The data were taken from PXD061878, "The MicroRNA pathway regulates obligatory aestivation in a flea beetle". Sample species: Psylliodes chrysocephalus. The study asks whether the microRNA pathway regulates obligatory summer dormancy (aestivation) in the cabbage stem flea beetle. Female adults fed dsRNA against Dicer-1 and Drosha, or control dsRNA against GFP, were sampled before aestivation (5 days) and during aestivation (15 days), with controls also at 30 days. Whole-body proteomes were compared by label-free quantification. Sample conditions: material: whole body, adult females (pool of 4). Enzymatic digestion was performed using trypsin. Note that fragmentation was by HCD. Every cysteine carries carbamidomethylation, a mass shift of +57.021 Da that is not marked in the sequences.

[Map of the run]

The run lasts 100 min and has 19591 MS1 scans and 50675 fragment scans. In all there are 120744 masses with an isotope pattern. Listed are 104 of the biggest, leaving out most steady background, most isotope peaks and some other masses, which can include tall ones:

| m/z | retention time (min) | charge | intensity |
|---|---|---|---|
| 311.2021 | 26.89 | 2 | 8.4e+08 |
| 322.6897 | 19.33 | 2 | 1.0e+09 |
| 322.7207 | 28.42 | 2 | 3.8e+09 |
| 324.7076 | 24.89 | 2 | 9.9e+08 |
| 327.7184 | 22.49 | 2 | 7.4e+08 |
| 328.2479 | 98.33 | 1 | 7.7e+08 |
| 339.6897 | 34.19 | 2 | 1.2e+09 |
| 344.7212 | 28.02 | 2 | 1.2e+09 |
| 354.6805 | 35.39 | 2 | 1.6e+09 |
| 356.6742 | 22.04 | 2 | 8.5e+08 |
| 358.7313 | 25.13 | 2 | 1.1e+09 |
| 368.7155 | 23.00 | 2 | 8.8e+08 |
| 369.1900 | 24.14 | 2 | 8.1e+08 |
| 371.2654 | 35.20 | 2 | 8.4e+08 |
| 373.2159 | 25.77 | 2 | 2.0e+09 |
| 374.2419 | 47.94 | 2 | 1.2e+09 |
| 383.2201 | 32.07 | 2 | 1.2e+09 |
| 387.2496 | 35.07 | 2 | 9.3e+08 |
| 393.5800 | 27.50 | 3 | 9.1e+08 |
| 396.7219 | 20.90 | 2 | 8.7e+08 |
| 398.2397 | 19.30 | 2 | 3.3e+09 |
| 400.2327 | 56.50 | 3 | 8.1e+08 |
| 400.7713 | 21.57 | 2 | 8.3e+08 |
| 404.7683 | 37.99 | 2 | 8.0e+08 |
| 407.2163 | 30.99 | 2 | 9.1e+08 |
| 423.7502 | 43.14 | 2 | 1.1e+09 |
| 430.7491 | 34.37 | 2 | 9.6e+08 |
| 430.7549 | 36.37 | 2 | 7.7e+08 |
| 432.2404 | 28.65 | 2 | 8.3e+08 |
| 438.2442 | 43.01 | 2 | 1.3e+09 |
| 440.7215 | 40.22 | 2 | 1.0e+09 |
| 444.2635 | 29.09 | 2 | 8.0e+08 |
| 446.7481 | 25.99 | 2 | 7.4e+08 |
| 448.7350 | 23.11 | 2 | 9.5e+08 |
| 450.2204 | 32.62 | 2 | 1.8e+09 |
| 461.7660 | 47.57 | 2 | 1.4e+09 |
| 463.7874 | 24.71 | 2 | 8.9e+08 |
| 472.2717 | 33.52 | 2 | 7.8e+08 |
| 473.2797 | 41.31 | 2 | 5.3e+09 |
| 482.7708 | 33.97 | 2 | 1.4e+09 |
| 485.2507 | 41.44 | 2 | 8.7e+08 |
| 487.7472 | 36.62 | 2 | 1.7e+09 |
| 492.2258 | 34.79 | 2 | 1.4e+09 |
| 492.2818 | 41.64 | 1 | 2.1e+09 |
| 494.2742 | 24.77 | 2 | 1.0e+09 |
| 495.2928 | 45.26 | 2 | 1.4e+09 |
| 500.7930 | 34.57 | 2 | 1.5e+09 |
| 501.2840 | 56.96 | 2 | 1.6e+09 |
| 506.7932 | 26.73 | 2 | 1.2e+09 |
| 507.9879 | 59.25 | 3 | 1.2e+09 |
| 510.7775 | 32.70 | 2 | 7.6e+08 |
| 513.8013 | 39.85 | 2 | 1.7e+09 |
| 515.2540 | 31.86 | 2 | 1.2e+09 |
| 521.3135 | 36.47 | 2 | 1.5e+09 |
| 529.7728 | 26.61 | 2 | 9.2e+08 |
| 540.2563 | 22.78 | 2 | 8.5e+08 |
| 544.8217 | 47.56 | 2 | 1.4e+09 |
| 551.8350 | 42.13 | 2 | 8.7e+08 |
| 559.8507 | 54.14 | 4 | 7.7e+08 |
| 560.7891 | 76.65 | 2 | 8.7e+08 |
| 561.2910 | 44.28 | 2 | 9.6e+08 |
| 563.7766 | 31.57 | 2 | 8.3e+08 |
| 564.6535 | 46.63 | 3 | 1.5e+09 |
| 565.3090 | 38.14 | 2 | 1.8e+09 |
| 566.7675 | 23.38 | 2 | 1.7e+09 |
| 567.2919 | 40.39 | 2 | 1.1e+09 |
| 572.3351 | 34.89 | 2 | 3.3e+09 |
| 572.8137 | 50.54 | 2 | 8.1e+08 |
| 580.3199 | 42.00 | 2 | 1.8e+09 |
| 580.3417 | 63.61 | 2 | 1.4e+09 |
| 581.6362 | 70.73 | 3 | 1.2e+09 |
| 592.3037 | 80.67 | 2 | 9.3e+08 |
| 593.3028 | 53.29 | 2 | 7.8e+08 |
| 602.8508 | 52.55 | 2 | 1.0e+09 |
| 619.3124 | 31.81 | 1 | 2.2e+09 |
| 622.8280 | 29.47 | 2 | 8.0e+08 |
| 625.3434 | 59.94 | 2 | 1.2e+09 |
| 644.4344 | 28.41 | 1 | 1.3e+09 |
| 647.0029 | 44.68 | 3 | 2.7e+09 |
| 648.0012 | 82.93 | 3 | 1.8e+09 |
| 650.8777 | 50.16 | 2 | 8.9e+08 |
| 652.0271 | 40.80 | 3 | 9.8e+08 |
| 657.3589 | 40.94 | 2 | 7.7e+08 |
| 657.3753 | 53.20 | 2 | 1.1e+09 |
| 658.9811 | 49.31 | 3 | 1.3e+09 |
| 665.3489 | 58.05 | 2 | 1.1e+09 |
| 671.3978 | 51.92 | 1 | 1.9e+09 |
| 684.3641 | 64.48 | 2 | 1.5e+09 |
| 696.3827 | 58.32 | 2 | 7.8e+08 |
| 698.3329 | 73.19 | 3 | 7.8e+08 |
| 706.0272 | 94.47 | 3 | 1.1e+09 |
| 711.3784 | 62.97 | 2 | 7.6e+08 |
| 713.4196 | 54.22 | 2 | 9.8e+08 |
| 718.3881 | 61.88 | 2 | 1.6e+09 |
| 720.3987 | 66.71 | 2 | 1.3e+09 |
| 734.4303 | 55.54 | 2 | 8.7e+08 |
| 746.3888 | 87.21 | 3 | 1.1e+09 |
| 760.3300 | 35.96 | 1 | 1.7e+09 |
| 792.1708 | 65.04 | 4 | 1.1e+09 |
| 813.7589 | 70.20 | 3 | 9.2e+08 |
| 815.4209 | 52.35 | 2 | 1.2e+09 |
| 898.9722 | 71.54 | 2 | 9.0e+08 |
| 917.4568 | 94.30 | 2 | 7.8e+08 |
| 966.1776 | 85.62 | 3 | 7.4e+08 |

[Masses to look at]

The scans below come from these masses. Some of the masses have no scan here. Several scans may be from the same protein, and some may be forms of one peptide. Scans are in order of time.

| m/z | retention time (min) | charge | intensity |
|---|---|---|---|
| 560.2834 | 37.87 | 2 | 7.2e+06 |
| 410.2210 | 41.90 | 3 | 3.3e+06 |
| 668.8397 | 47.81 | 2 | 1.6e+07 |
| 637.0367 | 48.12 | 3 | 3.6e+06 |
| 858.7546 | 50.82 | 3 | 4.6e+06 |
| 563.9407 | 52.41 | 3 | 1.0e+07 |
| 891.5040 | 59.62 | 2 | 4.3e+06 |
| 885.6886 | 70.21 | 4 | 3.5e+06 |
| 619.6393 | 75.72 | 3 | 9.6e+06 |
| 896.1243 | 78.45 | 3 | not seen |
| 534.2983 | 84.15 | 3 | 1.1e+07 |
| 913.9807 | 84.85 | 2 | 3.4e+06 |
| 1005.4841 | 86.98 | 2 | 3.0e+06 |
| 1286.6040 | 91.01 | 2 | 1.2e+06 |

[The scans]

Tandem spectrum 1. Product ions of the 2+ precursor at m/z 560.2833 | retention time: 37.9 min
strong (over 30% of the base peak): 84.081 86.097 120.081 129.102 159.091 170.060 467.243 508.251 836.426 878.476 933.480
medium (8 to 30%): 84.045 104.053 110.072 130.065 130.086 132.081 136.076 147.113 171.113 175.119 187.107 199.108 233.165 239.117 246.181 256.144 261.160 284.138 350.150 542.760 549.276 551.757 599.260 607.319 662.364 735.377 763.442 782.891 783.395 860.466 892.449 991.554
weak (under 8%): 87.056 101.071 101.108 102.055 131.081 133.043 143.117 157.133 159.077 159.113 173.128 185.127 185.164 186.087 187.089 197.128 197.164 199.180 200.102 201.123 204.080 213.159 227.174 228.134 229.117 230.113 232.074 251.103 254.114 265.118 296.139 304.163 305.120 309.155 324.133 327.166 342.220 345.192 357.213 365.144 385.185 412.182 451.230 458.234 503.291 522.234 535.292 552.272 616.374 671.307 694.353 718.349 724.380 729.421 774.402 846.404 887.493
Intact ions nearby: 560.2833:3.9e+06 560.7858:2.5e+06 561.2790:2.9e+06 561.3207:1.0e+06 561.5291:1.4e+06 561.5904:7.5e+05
Labelled peaks: imm E-H2O = 84.045; imm Q = 101.071; imm E = 102.055; imm F = 120.081; imm W = 159.091; y1 = 175.119; a2 = 256.144; b2 = 284.138; y2 = 304.163; internal PTQ-H2O = 309.155; internal PTQ = 327.166; b3 = 385.185; y3 = 451.230; y8-H2O(2+) = 458.234; y8(2+) = 467.243; y4 = 508.251; y5 = 607.319; y6-NH3 = 718.349; y6 = 735.377; y7 = 836.426; y8 = 933.480
Peptide call: WPTQVGFER
ID confidence: very strong
Source protein: Cytochrome P450 (PSYICH_LOCUS5087, A0A9P0CLK3)

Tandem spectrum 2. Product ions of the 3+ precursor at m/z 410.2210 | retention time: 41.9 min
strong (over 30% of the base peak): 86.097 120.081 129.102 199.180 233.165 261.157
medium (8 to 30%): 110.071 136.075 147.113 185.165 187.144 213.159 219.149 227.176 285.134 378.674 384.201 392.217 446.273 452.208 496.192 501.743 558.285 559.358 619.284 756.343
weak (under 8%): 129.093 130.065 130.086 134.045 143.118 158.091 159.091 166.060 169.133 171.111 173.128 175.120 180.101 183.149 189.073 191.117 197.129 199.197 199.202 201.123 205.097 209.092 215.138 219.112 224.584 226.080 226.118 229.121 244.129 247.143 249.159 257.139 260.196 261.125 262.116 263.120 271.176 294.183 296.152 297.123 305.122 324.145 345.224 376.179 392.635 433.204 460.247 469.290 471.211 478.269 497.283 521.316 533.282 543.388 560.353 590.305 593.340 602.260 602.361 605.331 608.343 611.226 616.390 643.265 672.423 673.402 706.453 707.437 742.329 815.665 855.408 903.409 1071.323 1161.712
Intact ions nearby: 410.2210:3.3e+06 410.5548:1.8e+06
Labelled peaks: imm L/I = 86.097; imm H = 110.071; imm F = 120.081; y1-H2O = 129.102; y1-NH3 = 130.086; y1 = 147.113; imm W = 159.091; internal LV-CO = 185.165; a2 = 199.180; internal LV = 213.159; internal VF-CO = 219.149; b2 = 227.176; y2-NH3 = 244.129; internal VF = 247.143; internal FH-CO = 257.139; y2 = 261.157; internal FH = 285.134; internal HW-CO = 296.152; internal HW = 324.145; y3 = 376.179; y6(2+) = 378.674; internal VFH = 384.201; y4 = 433.204; y7(2+) = 452.208; internal FHW = 471.211; internal HWGD = 496.192; y8(2+) = 501.743; y9(2+) = 558.285; y5-NH3 = 602.260; y5 = 619.284; y6 = 756.343; y7 = 903.409
Peptide call: LLVFHWGDNK
ID confidence: very strong
Source protein: DNA damage-binding protein 1 (PSYICH_LOCUS14499, A0A9P0GG15)

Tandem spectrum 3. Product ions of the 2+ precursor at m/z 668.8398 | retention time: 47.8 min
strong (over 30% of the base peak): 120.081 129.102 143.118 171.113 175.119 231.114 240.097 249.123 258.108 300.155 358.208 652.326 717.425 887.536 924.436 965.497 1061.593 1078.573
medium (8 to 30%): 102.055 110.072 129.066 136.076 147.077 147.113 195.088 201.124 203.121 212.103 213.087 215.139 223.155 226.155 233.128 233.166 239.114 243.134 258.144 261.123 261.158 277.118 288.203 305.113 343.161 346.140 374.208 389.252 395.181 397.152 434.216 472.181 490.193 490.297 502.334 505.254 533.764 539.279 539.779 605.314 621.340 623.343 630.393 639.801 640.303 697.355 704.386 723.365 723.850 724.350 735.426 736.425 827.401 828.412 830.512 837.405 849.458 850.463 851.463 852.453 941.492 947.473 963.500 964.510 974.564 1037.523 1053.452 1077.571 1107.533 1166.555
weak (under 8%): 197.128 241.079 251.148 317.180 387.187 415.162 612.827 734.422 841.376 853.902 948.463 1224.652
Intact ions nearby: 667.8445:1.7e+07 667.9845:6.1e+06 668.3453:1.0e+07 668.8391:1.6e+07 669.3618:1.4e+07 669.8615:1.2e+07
Labelled peaks: imm E = 102.055; imm F = 120.081; a2 = 143.118; b2 = 171.113; y1 = 175.119; b3 = 300.155; y3 = 434.216; y4 = 505.254; y5 = 652.326; y6 = 723.365; y7 = 837.405; y8 = 924.436; y9 = 1037.523; y10 = 1166.555
Peptide call: GIEISNAFACVR
ID confidence: very strong
Source protein: DZF domain-containing protein (PSYICH_LOCUS2487, A0A9P0G872)

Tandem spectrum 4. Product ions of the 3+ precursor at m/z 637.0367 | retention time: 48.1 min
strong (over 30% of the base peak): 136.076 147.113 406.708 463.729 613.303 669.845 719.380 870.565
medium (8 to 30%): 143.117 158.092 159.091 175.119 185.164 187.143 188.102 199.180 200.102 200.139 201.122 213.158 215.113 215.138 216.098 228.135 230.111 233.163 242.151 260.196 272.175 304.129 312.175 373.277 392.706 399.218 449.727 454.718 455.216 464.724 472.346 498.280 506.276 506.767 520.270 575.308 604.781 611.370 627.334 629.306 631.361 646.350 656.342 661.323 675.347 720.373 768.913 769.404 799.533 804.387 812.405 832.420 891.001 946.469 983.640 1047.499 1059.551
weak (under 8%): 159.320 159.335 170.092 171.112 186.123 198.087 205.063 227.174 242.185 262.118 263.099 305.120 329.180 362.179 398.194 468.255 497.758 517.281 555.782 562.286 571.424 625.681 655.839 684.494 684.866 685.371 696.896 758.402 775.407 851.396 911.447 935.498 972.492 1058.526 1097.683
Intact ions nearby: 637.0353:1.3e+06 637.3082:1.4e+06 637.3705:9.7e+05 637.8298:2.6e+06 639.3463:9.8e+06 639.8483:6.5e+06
Labelled peaks: y1 = 147.113; internal IV-CO = 185.164; b2 = 186.123; y3(2+) = 187.143; internal IL-CO = 199.180; internal NI-CO = 200.139; internal VT = 201.122; internal IV = 213.158; internal IL = 227.174; internal NI = 228.135; y2-H2O = 242.185; y2 = 260.196; y3 = 373.277; b8-NH3(2+) = 398.194; b8(2+) = 406.708; b9-H2O(2+) = 454.718; b9-NH3(2+) = 455.216; b9(2+) = 463.729; y4 = 472.346; b5 = 517.281; b10(2+) = 520.270; b11(2+) = 555.782; y5 = 571.424; b12-NH3(2+) = 604.781; b12(2+) = 613.303; p-NH3(3+) = 631.361; b13-NH3(2+) = 661.323; b13(2+) = 669.845; b7 = 675.347; y6 = 684.494; b14(2+) = 719.380; b15(2+) = 768.913; y7 = 799.533; b8 = 812.405; y8 = 870.565; y17(2+) = 891.001; y9 = 983.640; y10 = 1097.683
Peptide call: KGTMVTGHNIADIVVILK
ID confidence: very strong
Source protein: DZF domain-containing protein (PSYICH_LOCUS2487, A0A9P0G872)

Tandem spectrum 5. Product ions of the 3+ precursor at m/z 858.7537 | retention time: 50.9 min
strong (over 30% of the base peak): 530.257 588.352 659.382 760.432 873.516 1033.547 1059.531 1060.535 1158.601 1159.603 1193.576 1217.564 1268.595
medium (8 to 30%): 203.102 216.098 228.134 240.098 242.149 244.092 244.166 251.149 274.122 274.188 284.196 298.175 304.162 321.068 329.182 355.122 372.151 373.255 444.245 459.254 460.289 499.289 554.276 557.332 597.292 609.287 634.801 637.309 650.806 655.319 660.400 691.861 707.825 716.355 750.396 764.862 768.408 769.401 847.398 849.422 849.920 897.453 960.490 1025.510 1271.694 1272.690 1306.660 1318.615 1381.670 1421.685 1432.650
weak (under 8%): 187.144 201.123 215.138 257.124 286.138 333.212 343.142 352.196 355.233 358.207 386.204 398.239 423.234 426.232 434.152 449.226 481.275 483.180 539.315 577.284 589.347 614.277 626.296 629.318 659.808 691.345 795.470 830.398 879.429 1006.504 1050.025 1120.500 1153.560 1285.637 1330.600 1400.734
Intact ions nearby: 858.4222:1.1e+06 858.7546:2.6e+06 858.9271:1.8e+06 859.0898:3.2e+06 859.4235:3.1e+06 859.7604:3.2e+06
Labelled peaks: internal TL-CO = 187.144; internal TL = 215.138; internal QS = 216.098; internal QD = 244.092; b2 = 251.149; internal QQ = 257.124; internal IC = 274.122; y2 = 274.188; internal CC = 321.068; b3 = 352.196; internal QQD = 372.151; y3 = 373.255; internal AQSV = 386.204; b4 = 423.234; internal ICC = 434.152; b8(2+) = 449.226; y4 = 460.289; b5 = 554.276; b10(2+) = 577.284; y5 = 588.352; y10(2+) = 597.292; b11-NH3(2+) = 626.296; b11(2+) = 634.801; b6-H2O = 637.309; b6 = 655.319; y6 = 659.382; b12(2+) = 691.345; b7-H2O = 750.396; y7 = 760.432; b7 = 768.408; y14-H2O(2+) = 830.398; y8 = 873.516; b8-H2O = 879.429; b8 = 897.453; b9 = 1025.510; y9 = 1033.547; b10 = 1153.560; y10 = 1193.576; b11 = 1268.595; y11 = 1306.660; b12 = 1381.670; y12 = 1421.685
Peptide call: IHTAMTLEQQDICCLTAQSVVR
ID confidence: very strong
Source protein: DZF domain-containing protein (PSYICH_LOCUS2487, A0A9P0G872)

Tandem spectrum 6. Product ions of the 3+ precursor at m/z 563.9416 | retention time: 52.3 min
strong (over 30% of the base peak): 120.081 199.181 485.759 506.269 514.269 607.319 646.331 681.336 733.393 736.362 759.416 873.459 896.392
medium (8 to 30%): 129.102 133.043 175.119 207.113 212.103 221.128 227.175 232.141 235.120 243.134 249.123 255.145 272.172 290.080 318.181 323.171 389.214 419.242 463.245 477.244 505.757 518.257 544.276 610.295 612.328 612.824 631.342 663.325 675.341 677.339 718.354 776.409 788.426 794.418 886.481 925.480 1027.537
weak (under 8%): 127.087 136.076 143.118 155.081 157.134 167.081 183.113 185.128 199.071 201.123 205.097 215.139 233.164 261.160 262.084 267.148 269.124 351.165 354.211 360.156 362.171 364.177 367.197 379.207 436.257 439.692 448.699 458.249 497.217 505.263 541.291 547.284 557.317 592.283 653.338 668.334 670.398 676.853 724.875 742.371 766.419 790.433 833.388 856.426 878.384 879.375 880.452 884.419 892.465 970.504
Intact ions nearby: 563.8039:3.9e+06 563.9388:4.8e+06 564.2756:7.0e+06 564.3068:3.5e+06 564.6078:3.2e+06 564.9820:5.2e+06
Labelled peaks: imm F = 120.081; imm C(cam) = 133.043; y1 = 175.119; b2 = 235.120; y2-NH3 = 255.145; y2 = 272.172; internal PFD = 360.156; b3-H2O = 364.177; y3 = 419.242; y7-H2O(2+) = 439.692; y7(2+) = 448.699; b4 = 497.217; y4 = 506.269; y13(3+) = 518.257; internal PFDLA = 544.276; b5-H2O = 592.283; y5 = 607.319; b5 = 610.295; a6 = 653.338; b6-H2O = 663.325; b6 = 681.336; y6-H2O = 718.354; y6 = 736.362; b7-H2O = 776.409; b7 = 794.418; y7-H2O = 878.384; y7-NH3 = 879.375; y7 = 896.392
Peptide call: HPFDLALCETSFPR
ID confidence: very strong
Source protein: DZF domain-containing protein (PSYICH_LOCUS2487, A0A9P0G872)

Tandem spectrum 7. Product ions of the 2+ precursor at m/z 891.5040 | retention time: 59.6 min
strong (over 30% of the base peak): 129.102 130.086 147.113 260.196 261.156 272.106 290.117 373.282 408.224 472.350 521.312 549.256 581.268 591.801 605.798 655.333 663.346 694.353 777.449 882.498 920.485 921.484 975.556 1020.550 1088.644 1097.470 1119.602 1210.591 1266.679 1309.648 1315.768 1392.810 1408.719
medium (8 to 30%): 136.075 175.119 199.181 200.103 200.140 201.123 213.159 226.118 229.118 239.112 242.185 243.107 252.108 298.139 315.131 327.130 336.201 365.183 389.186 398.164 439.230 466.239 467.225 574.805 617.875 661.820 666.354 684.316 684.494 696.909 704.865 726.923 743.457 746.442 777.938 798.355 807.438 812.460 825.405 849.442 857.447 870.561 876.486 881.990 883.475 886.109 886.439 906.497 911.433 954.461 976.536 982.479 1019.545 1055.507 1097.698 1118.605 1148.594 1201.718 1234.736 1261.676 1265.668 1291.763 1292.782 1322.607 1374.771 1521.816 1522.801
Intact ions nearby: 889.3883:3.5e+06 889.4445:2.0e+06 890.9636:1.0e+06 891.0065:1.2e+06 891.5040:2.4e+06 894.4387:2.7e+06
Labelled peaks: y1-H2O = 129.102; y1-NH3 = 130.086; y1 = 147.113; y2-H2O = 242.185; y2 = 260.196; b3-H2O = 272.106; b3 = 290.117; y3 = 373.282; b4 = 389.186; y4 = 472.350; b11(2+) = 549.256; b12(2+) = 605.798; y11(2+) = 617.875; b13(2+) = 655.333; b7 = 684.316; y6 = 684.494; y13(2+) = 696.909; b14(2+) = 704.865; y14(2+) = 746.442; b8 = 798.355; y8 = 870.561; p-H2O(2+) = 881.990; p-NH3(2+) = 882.498; b9 = 911.433; b10 = 982.479; y10 = 1097.698; b12 = 1210.591; y11 = 1234.736; y12 = 1291.763; b13 = 1309.648; y13 = 1392.810; b14 = 1408.719; b15 = 1521.816
Peptide call: GTMVTGHNIADIVVILK via the M+1 peak
ID confidence: very strong
Source protein: DZF domain-containing protein (PSYICH_LOCUS2487, A0A9P0G872)

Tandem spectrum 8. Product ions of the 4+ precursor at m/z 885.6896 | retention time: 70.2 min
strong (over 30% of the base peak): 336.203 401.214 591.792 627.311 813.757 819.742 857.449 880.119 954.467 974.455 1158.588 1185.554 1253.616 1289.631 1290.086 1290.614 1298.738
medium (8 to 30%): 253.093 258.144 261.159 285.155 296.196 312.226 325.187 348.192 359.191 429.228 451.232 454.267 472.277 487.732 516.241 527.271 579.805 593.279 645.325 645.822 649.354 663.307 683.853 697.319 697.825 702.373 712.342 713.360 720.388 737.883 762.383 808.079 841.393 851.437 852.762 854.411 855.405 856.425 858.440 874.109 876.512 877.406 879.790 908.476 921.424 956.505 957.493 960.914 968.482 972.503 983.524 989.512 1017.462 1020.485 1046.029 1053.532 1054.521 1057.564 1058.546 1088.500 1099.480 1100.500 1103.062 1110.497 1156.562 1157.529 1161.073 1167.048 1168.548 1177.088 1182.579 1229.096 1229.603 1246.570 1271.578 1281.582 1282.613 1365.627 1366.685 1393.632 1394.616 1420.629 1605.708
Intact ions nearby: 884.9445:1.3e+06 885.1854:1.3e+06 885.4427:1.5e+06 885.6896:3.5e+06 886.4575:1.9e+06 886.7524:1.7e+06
Labelled peaks: internal TVG = 258.144; internal VGQ = 285.155; b3-H2O = 296.196; internal SIF = 348.192; y3 = 401.214; y8(2+) = 487.732; y4 = 516.241; y10(2+) = 593.279; y5 = 663.307; y6 = 762.383; y7 = 877.406; y8 = 974.455; b19(2+) = 1046.029; y9 = 1088.500; y19-NH3(2+) = 1100.500; b20(2+) = 1103.062; y10 = 1185.554
Peptide call: LTVGQSIFIPTYGIHHDPNNFPNPDVFDPER via the M+3 peak
ID confidence: moderate
Other possibilities: LTVGQSIFIPTYGIHHDPNN(+0.98)FPNPDVFDPER via the M+2 peak - very weak; LTVGQSIFIPTYGIHHDPN(+0.98)NFPNPDVFDPER via the M+2 peak - very weak
A deamidated peptide is hard to tell from a heavier isotope of the unmodified one.
Source protein: Cytochrome P450 (PSYICH_LOCUS5087, A0A9P0CLK3)

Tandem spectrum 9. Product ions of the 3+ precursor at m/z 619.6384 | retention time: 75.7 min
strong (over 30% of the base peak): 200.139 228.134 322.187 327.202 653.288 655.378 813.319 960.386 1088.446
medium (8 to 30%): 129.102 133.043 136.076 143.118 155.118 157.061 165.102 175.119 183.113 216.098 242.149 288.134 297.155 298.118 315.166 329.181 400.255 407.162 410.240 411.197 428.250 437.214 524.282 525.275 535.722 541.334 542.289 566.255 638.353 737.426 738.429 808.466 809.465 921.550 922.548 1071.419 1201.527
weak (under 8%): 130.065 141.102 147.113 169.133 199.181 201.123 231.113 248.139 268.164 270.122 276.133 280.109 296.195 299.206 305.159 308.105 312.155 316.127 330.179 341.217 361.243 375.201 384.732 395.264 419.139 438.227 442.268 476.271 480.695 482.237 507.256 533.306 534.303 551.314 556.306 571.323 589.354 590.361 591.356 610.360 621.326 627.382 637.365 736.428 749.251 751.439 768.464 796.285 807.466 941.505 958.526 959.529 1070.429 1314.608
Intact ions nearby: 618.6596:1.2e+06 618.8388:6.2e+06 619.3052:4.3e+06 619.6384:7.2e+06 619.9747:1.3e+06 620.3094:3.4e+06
Labelled peaks: nothing assigned
Peptide call: no reliable match

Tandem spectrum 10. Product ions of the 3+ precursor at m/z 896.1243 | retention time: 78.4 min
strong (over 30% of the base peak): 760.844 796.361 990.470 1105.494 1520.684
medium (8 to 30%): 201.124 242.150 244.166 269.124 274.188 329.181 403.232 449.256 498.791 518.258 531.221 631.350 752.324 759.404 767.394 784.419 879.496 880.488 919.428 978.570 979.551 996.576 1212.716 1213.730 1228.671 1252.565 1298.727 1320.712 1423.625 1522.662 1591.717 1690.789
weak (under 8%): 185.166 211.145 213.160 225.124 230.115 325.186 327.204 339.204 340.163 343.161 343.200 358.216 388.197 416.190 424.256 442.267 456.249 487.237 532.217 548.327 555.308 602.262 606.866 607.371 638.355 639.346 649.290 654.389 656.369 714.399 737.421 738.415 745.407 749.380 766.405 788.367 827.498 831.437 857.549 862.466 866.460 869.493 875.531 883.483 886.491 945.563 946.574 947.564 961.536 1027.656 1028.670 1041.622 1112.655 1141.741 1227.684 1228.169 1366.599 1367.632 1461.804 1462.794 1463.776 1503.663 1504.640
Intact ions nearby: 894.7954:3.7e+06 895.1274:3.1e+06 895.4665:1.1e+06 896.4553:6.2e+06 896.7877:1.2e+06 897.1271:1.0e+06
Labelled peaks: internal VL-CO = 185.166; internal TV = 201.124; internal VL = 213.160; b2-NH3 = 225.124; internal QT = 230.115; b2 = 242.150; internal PGN = 269.124; y2 = 274.188; b3-H2O = 325.186; internal NLV = 327.204; internal QTV = 329.181; internal APGN = 340.163; internal LDN = 343.161; b3 = 343.200; y3 = 403.232; b4-H2O = 424.256; b4 = 442.267; internal LDNL = 456.249; y4 = 518.258; internal PGNFD = 531.221; internal PGNFDA = 602.262; y13-NH3(2+) = 752.324; y6 = 759.404; y13(2+) = 760.844; b7-H2O = 766.405; b7-NH3 = 767.394; b7 = 784.419; y14(2+) = 796.361; b8-H2O = 879.496; b8-NH3 = 880.488; y7 = 919.428; b9-H2O = 978.570; b9-NH3 = 979.551; y8 = 990.470; b9 = 996.576; y9 = 1105.494; y10 = 1252.565; y11 = 1366.599; y12 = 1423.625; y13-NH3 = 1503.663; y13 = 1520.684; y14 = 1591.717; y15 = 1690.789
Peptide call: IQTVLDNLVVAPGNFDACQLDEVR
ID confidence: very strong
Source protein: DZF domain-containing protein (PSYICH_LOCUS2487, A0A9P0G872)

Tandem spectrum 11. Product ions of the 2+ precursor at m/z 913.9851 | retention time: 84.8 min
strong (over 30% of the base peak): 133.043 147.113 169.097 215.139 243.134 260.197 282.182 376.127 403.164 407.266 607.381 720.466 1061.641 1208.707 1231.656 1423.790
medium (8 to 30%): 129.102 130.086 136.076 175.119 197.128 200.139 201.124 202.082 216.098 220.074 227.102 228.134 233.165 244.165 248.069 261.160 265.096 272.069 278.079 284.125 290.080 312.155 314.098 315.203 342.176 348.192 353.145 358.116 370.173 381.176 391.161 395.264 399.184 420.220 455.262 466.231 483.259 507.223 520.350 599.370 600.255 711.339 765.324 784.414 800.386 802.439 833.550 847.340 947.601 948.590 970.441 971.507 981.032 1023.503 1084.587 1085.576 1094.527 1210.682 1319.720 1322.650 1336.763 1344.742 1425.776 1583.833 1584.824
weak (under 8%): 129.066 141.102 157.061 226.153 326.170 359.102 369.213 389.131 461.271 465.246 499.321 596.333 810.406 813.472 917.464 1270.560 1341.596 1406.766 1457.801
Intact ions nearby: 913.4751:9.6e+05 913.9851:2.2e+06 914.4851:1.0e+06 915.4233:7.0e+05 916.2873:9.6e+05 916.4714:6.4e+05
Labelled peaks: y1-H2O = 129.102; y1-NH3 = 130.086; imm C(cam) = 133.043; y1 = 147.113; internal NI-CO = 200.139; internal IS = 201.124; a2 = 215.139; internal SQ = 216.098; internal CS-CO = 220.074; internal NI = 228.134; internal LF-CO = 233.165; b2 = 243.134; internal CS = 248.069; y2 = 260.197; internal LF = 261.160; internal EC-H2O = 272.069; internal EC = 290.080; internal NNI = 342.176; internal SLF = 348.192; internal CSQ-H2O = 358.116; internal CSQ = 376.127; b3 = 403.164; y3 = 407.266; internal NNII = 455.262; y4 = 520.350; y5 = 607.381; y6 = 720.466; b6 = 765.324; y7 = 833.550; y8 = 947.601; y9 = 1061.641; y10 = 1208.707; y11 = 1336.763; y12-NH3 = 1406.766; y12 = 1423.790; y13 = 1583.833; y13 M+1 = 1584.824
Peptide call: LECSQFNNIISLFLK via the M+1 peak
ID confidence: very strong
Source protein: DNA damage-binding protein 1 (PSYICH_LOCUS14499, A0A9P0GG15)

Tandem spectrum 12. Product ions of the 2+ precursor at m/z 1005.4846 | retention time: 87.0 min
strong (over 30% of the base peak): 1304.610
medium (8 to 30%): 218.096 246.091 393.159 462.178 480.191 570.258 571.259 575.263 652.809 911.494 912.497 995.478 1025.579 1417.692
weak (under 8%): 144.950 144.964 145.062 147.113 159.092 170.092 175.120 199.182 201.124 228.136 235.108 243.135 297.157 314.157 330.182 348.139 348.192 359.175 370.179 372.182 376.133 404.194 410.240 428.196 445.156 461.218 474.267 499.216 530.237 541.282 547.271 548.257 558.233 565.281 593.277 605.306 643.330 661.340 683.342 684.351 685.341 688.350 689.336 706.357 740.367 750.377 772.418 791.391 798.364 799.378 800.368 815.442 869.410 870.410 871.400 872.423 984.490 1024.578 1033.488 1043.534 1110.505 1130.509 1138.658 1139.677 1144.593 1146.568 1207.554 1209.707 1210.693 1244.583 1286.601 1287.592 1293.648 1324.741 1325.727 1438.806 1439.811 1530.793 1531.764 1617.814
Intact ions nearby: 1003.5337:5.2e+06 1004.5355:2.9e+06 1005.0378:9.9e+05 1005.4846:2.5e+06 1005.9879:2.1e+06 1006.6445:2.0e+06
Labelled peaks: imm W = 159.092; y1 = 175.120; internal SI = 201.124; a2 = 218.096; internal FS = 235.108; internal LE = 243.135; b2 = 246.091; internal FSI-H2O = 330.182; internal FSI = 348.192; b3-NH3 = 376.133; b3 = 393.159; b4-H2O = 462.178; y4 = 474.267; b4 = 480.191; a5 = 565.281; b5-H2O = 575.263; b5 = 593.277; y5 = 605.306; y11(2+) = 652.809; b6-H2O = 688.350; b6-NH3 = 689.336; b6 = 706.357; y6 = 791.391; y8 = 995.478; y9 = 1110.505; y10 = 1207.554; y11-H2O = 1286.601; y11-NH3 = 1287.592; y11 = 1304.610; y12 = 1417.692; y13 = 1530.793; y14 = 1617.814
Peptide call: NMFSILPPDGFWMGLER
ID confidence: very strong
Source protein: Cytochrome P450 (PSYICH_LOCUS5087, A0A9P0CLK3)

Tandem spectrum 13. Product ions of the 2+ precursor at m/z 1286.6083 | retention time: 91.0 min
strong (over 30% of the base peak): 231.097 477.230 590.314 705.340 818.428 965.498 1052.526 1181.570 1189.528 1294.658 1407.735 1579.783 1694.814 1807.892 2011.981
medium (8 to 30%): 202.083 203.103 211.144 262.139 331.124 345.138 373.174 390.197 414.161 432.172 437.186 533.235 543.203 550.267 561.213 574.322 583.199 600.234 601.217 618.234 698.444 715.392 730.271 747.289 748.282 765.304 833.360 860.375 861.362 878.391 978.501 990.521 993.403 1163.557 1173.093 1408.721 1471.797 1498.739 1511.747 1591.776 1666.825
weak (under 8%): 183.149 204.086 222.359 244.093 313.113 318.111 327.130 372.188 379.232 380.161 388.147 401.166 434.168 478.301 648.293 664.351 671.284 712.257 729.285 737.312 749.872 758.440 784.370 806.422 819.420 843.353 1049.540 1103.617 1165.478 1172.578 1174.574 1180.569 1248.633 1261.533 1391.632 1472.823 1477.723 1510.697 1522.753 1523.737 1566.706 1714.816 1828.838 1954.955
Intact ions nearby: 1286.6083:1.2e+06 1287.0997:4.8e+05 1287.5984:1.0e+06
Labelled peaks: internal NS = 202.083; a2 = 203.103; b2 = 231.097; internal EN = 244.093; y2 = 262.139; internal ENS-H2O = 313.113; b3-H2O = 327.130; internal ENS = 331.124; b3 = 345.138; y3-H2O = 372.188; y3-NH3 = 373.174; internal NSEG = 388.147; y3 = 390.197; internal IDGD = 401.166; b4-H2O = 414.161; b4 = 432.172; y4 = 477.230; b5-H2O = 543.203; b5 = 561.213; y5 = 590.314; b6-H2O = 600.234; b6-NH3 = 601.217; b6 = 618.234; y6 = 705.340; a7 = 737.312; b7-H2O = 747.289; b7-NH3 = 748.282; b7 = 765.304; y7 = 818.428; b8-H2O = 860.375; b8-NH3 = 861.362; b8 = 878.391; y8 = 965.498; b9 = 993.403; y9 = 1052.526; y10-H2O = 1163.557; b11 = 1165.478; y10 = 1181.570; b12-NH3 = 1261.533; y11 = 1294.658; b13 = 1391.632; y12 = 1407.735; y13 = 1522.753; y14 = 1579.783; y15 = 1694.814; y16 = 1807.892; y17 = 1954.955; y18 = 2011.981
Peptide call: TENSEGFIDGDLIESFLDLSQDK
ID confidence: strong
Source protein: DNA damage-binding protein 1 (PSYICH_LOCUS14499, A0A9P0GG15)

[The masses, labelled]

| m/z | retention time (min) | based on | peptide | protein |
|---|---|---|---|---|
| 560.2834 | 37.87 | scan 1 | WPTQVGFER | Cytochrome P450 (A0A9P0CLK3) |
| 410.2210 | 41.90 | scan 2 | LLVFHWGDNK | DNA damage-binding protein 1 (A0A9P0GG15) |
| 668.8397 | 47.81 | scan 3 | GIEISNAFACVR | DZF domain-containing protein (A0A9P0G872) |
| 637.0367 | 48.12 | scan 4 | KGTMVTGHNIADIVVILK | DZF domain-containing protein (A0A9P0G872) |
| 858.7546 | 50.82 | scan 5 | IHTAMTLEQQDICCLTAQSVVR | DZF domain-containing protein (A0A9P0G872) |
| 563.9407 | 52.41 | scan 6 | HPFDLALCETSFPR | DZF domain-containing protein (A0A9P0G872) |
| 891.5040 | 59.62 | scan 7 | GTMVTGHNIADIVVILK via the M+1 peak | DZF domain-containing protein (A0A9P0G872) |
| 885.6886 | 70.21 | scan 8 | LTVGQSIFIPTYGIHHDPNNFPNPDVFDPER via the M+3 peak (uncertain) | Cytochrome P450 (A0A9P0CLK3) |
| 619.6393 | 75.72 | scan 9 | not assigned | - |
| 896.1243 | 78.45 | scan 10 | IQTVLDNLVVAPGNFDACQLDEVR | DZF domain-containing protein (A0A9P0G872) |
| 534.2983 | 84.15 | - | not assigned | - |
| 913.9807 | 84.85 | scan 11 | LECSQFNNIISLFLK via the M+1 peak | DNA damage-binding protein 1 (A0A9P0GG15) |
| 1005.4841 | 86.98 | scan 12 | NMFSILPPDGFWMGLER | Cytochrome P450 (A0A9P0CLK3) |
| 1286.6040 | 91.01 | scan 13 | TENSEGFIDGDLIESFLDLSQDK | DNA damage-binding protein 1 (A0A9P0GG15) |

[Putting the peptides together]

- Scans 1, 8 and 12: 3 peptides of Cytochrome P450 (PSYICH_LOCUS5087, A0A9P0CLK3). These scans cover residues 384-392, 412-442 and 504-520 of its 523 residues.
- Scans 2, 11 and 13: 3 peptides of DNA damage-binding protein 1 (PSYICH_LOCUS14499, A0A9P0GG15). These scans cover residues 853-862, 906-920 and 1087-1109 of its 1135 residues.
- Scans 3, 4, 5, 6, 7 and 10: 6 peptides of DZF domain-containing protein (PSYICH_LOCUS2487, A0A9P0G872). These scans cover residues 31-44, 82-105, 112-129, 171-182 and 306-327 of its 394 residues.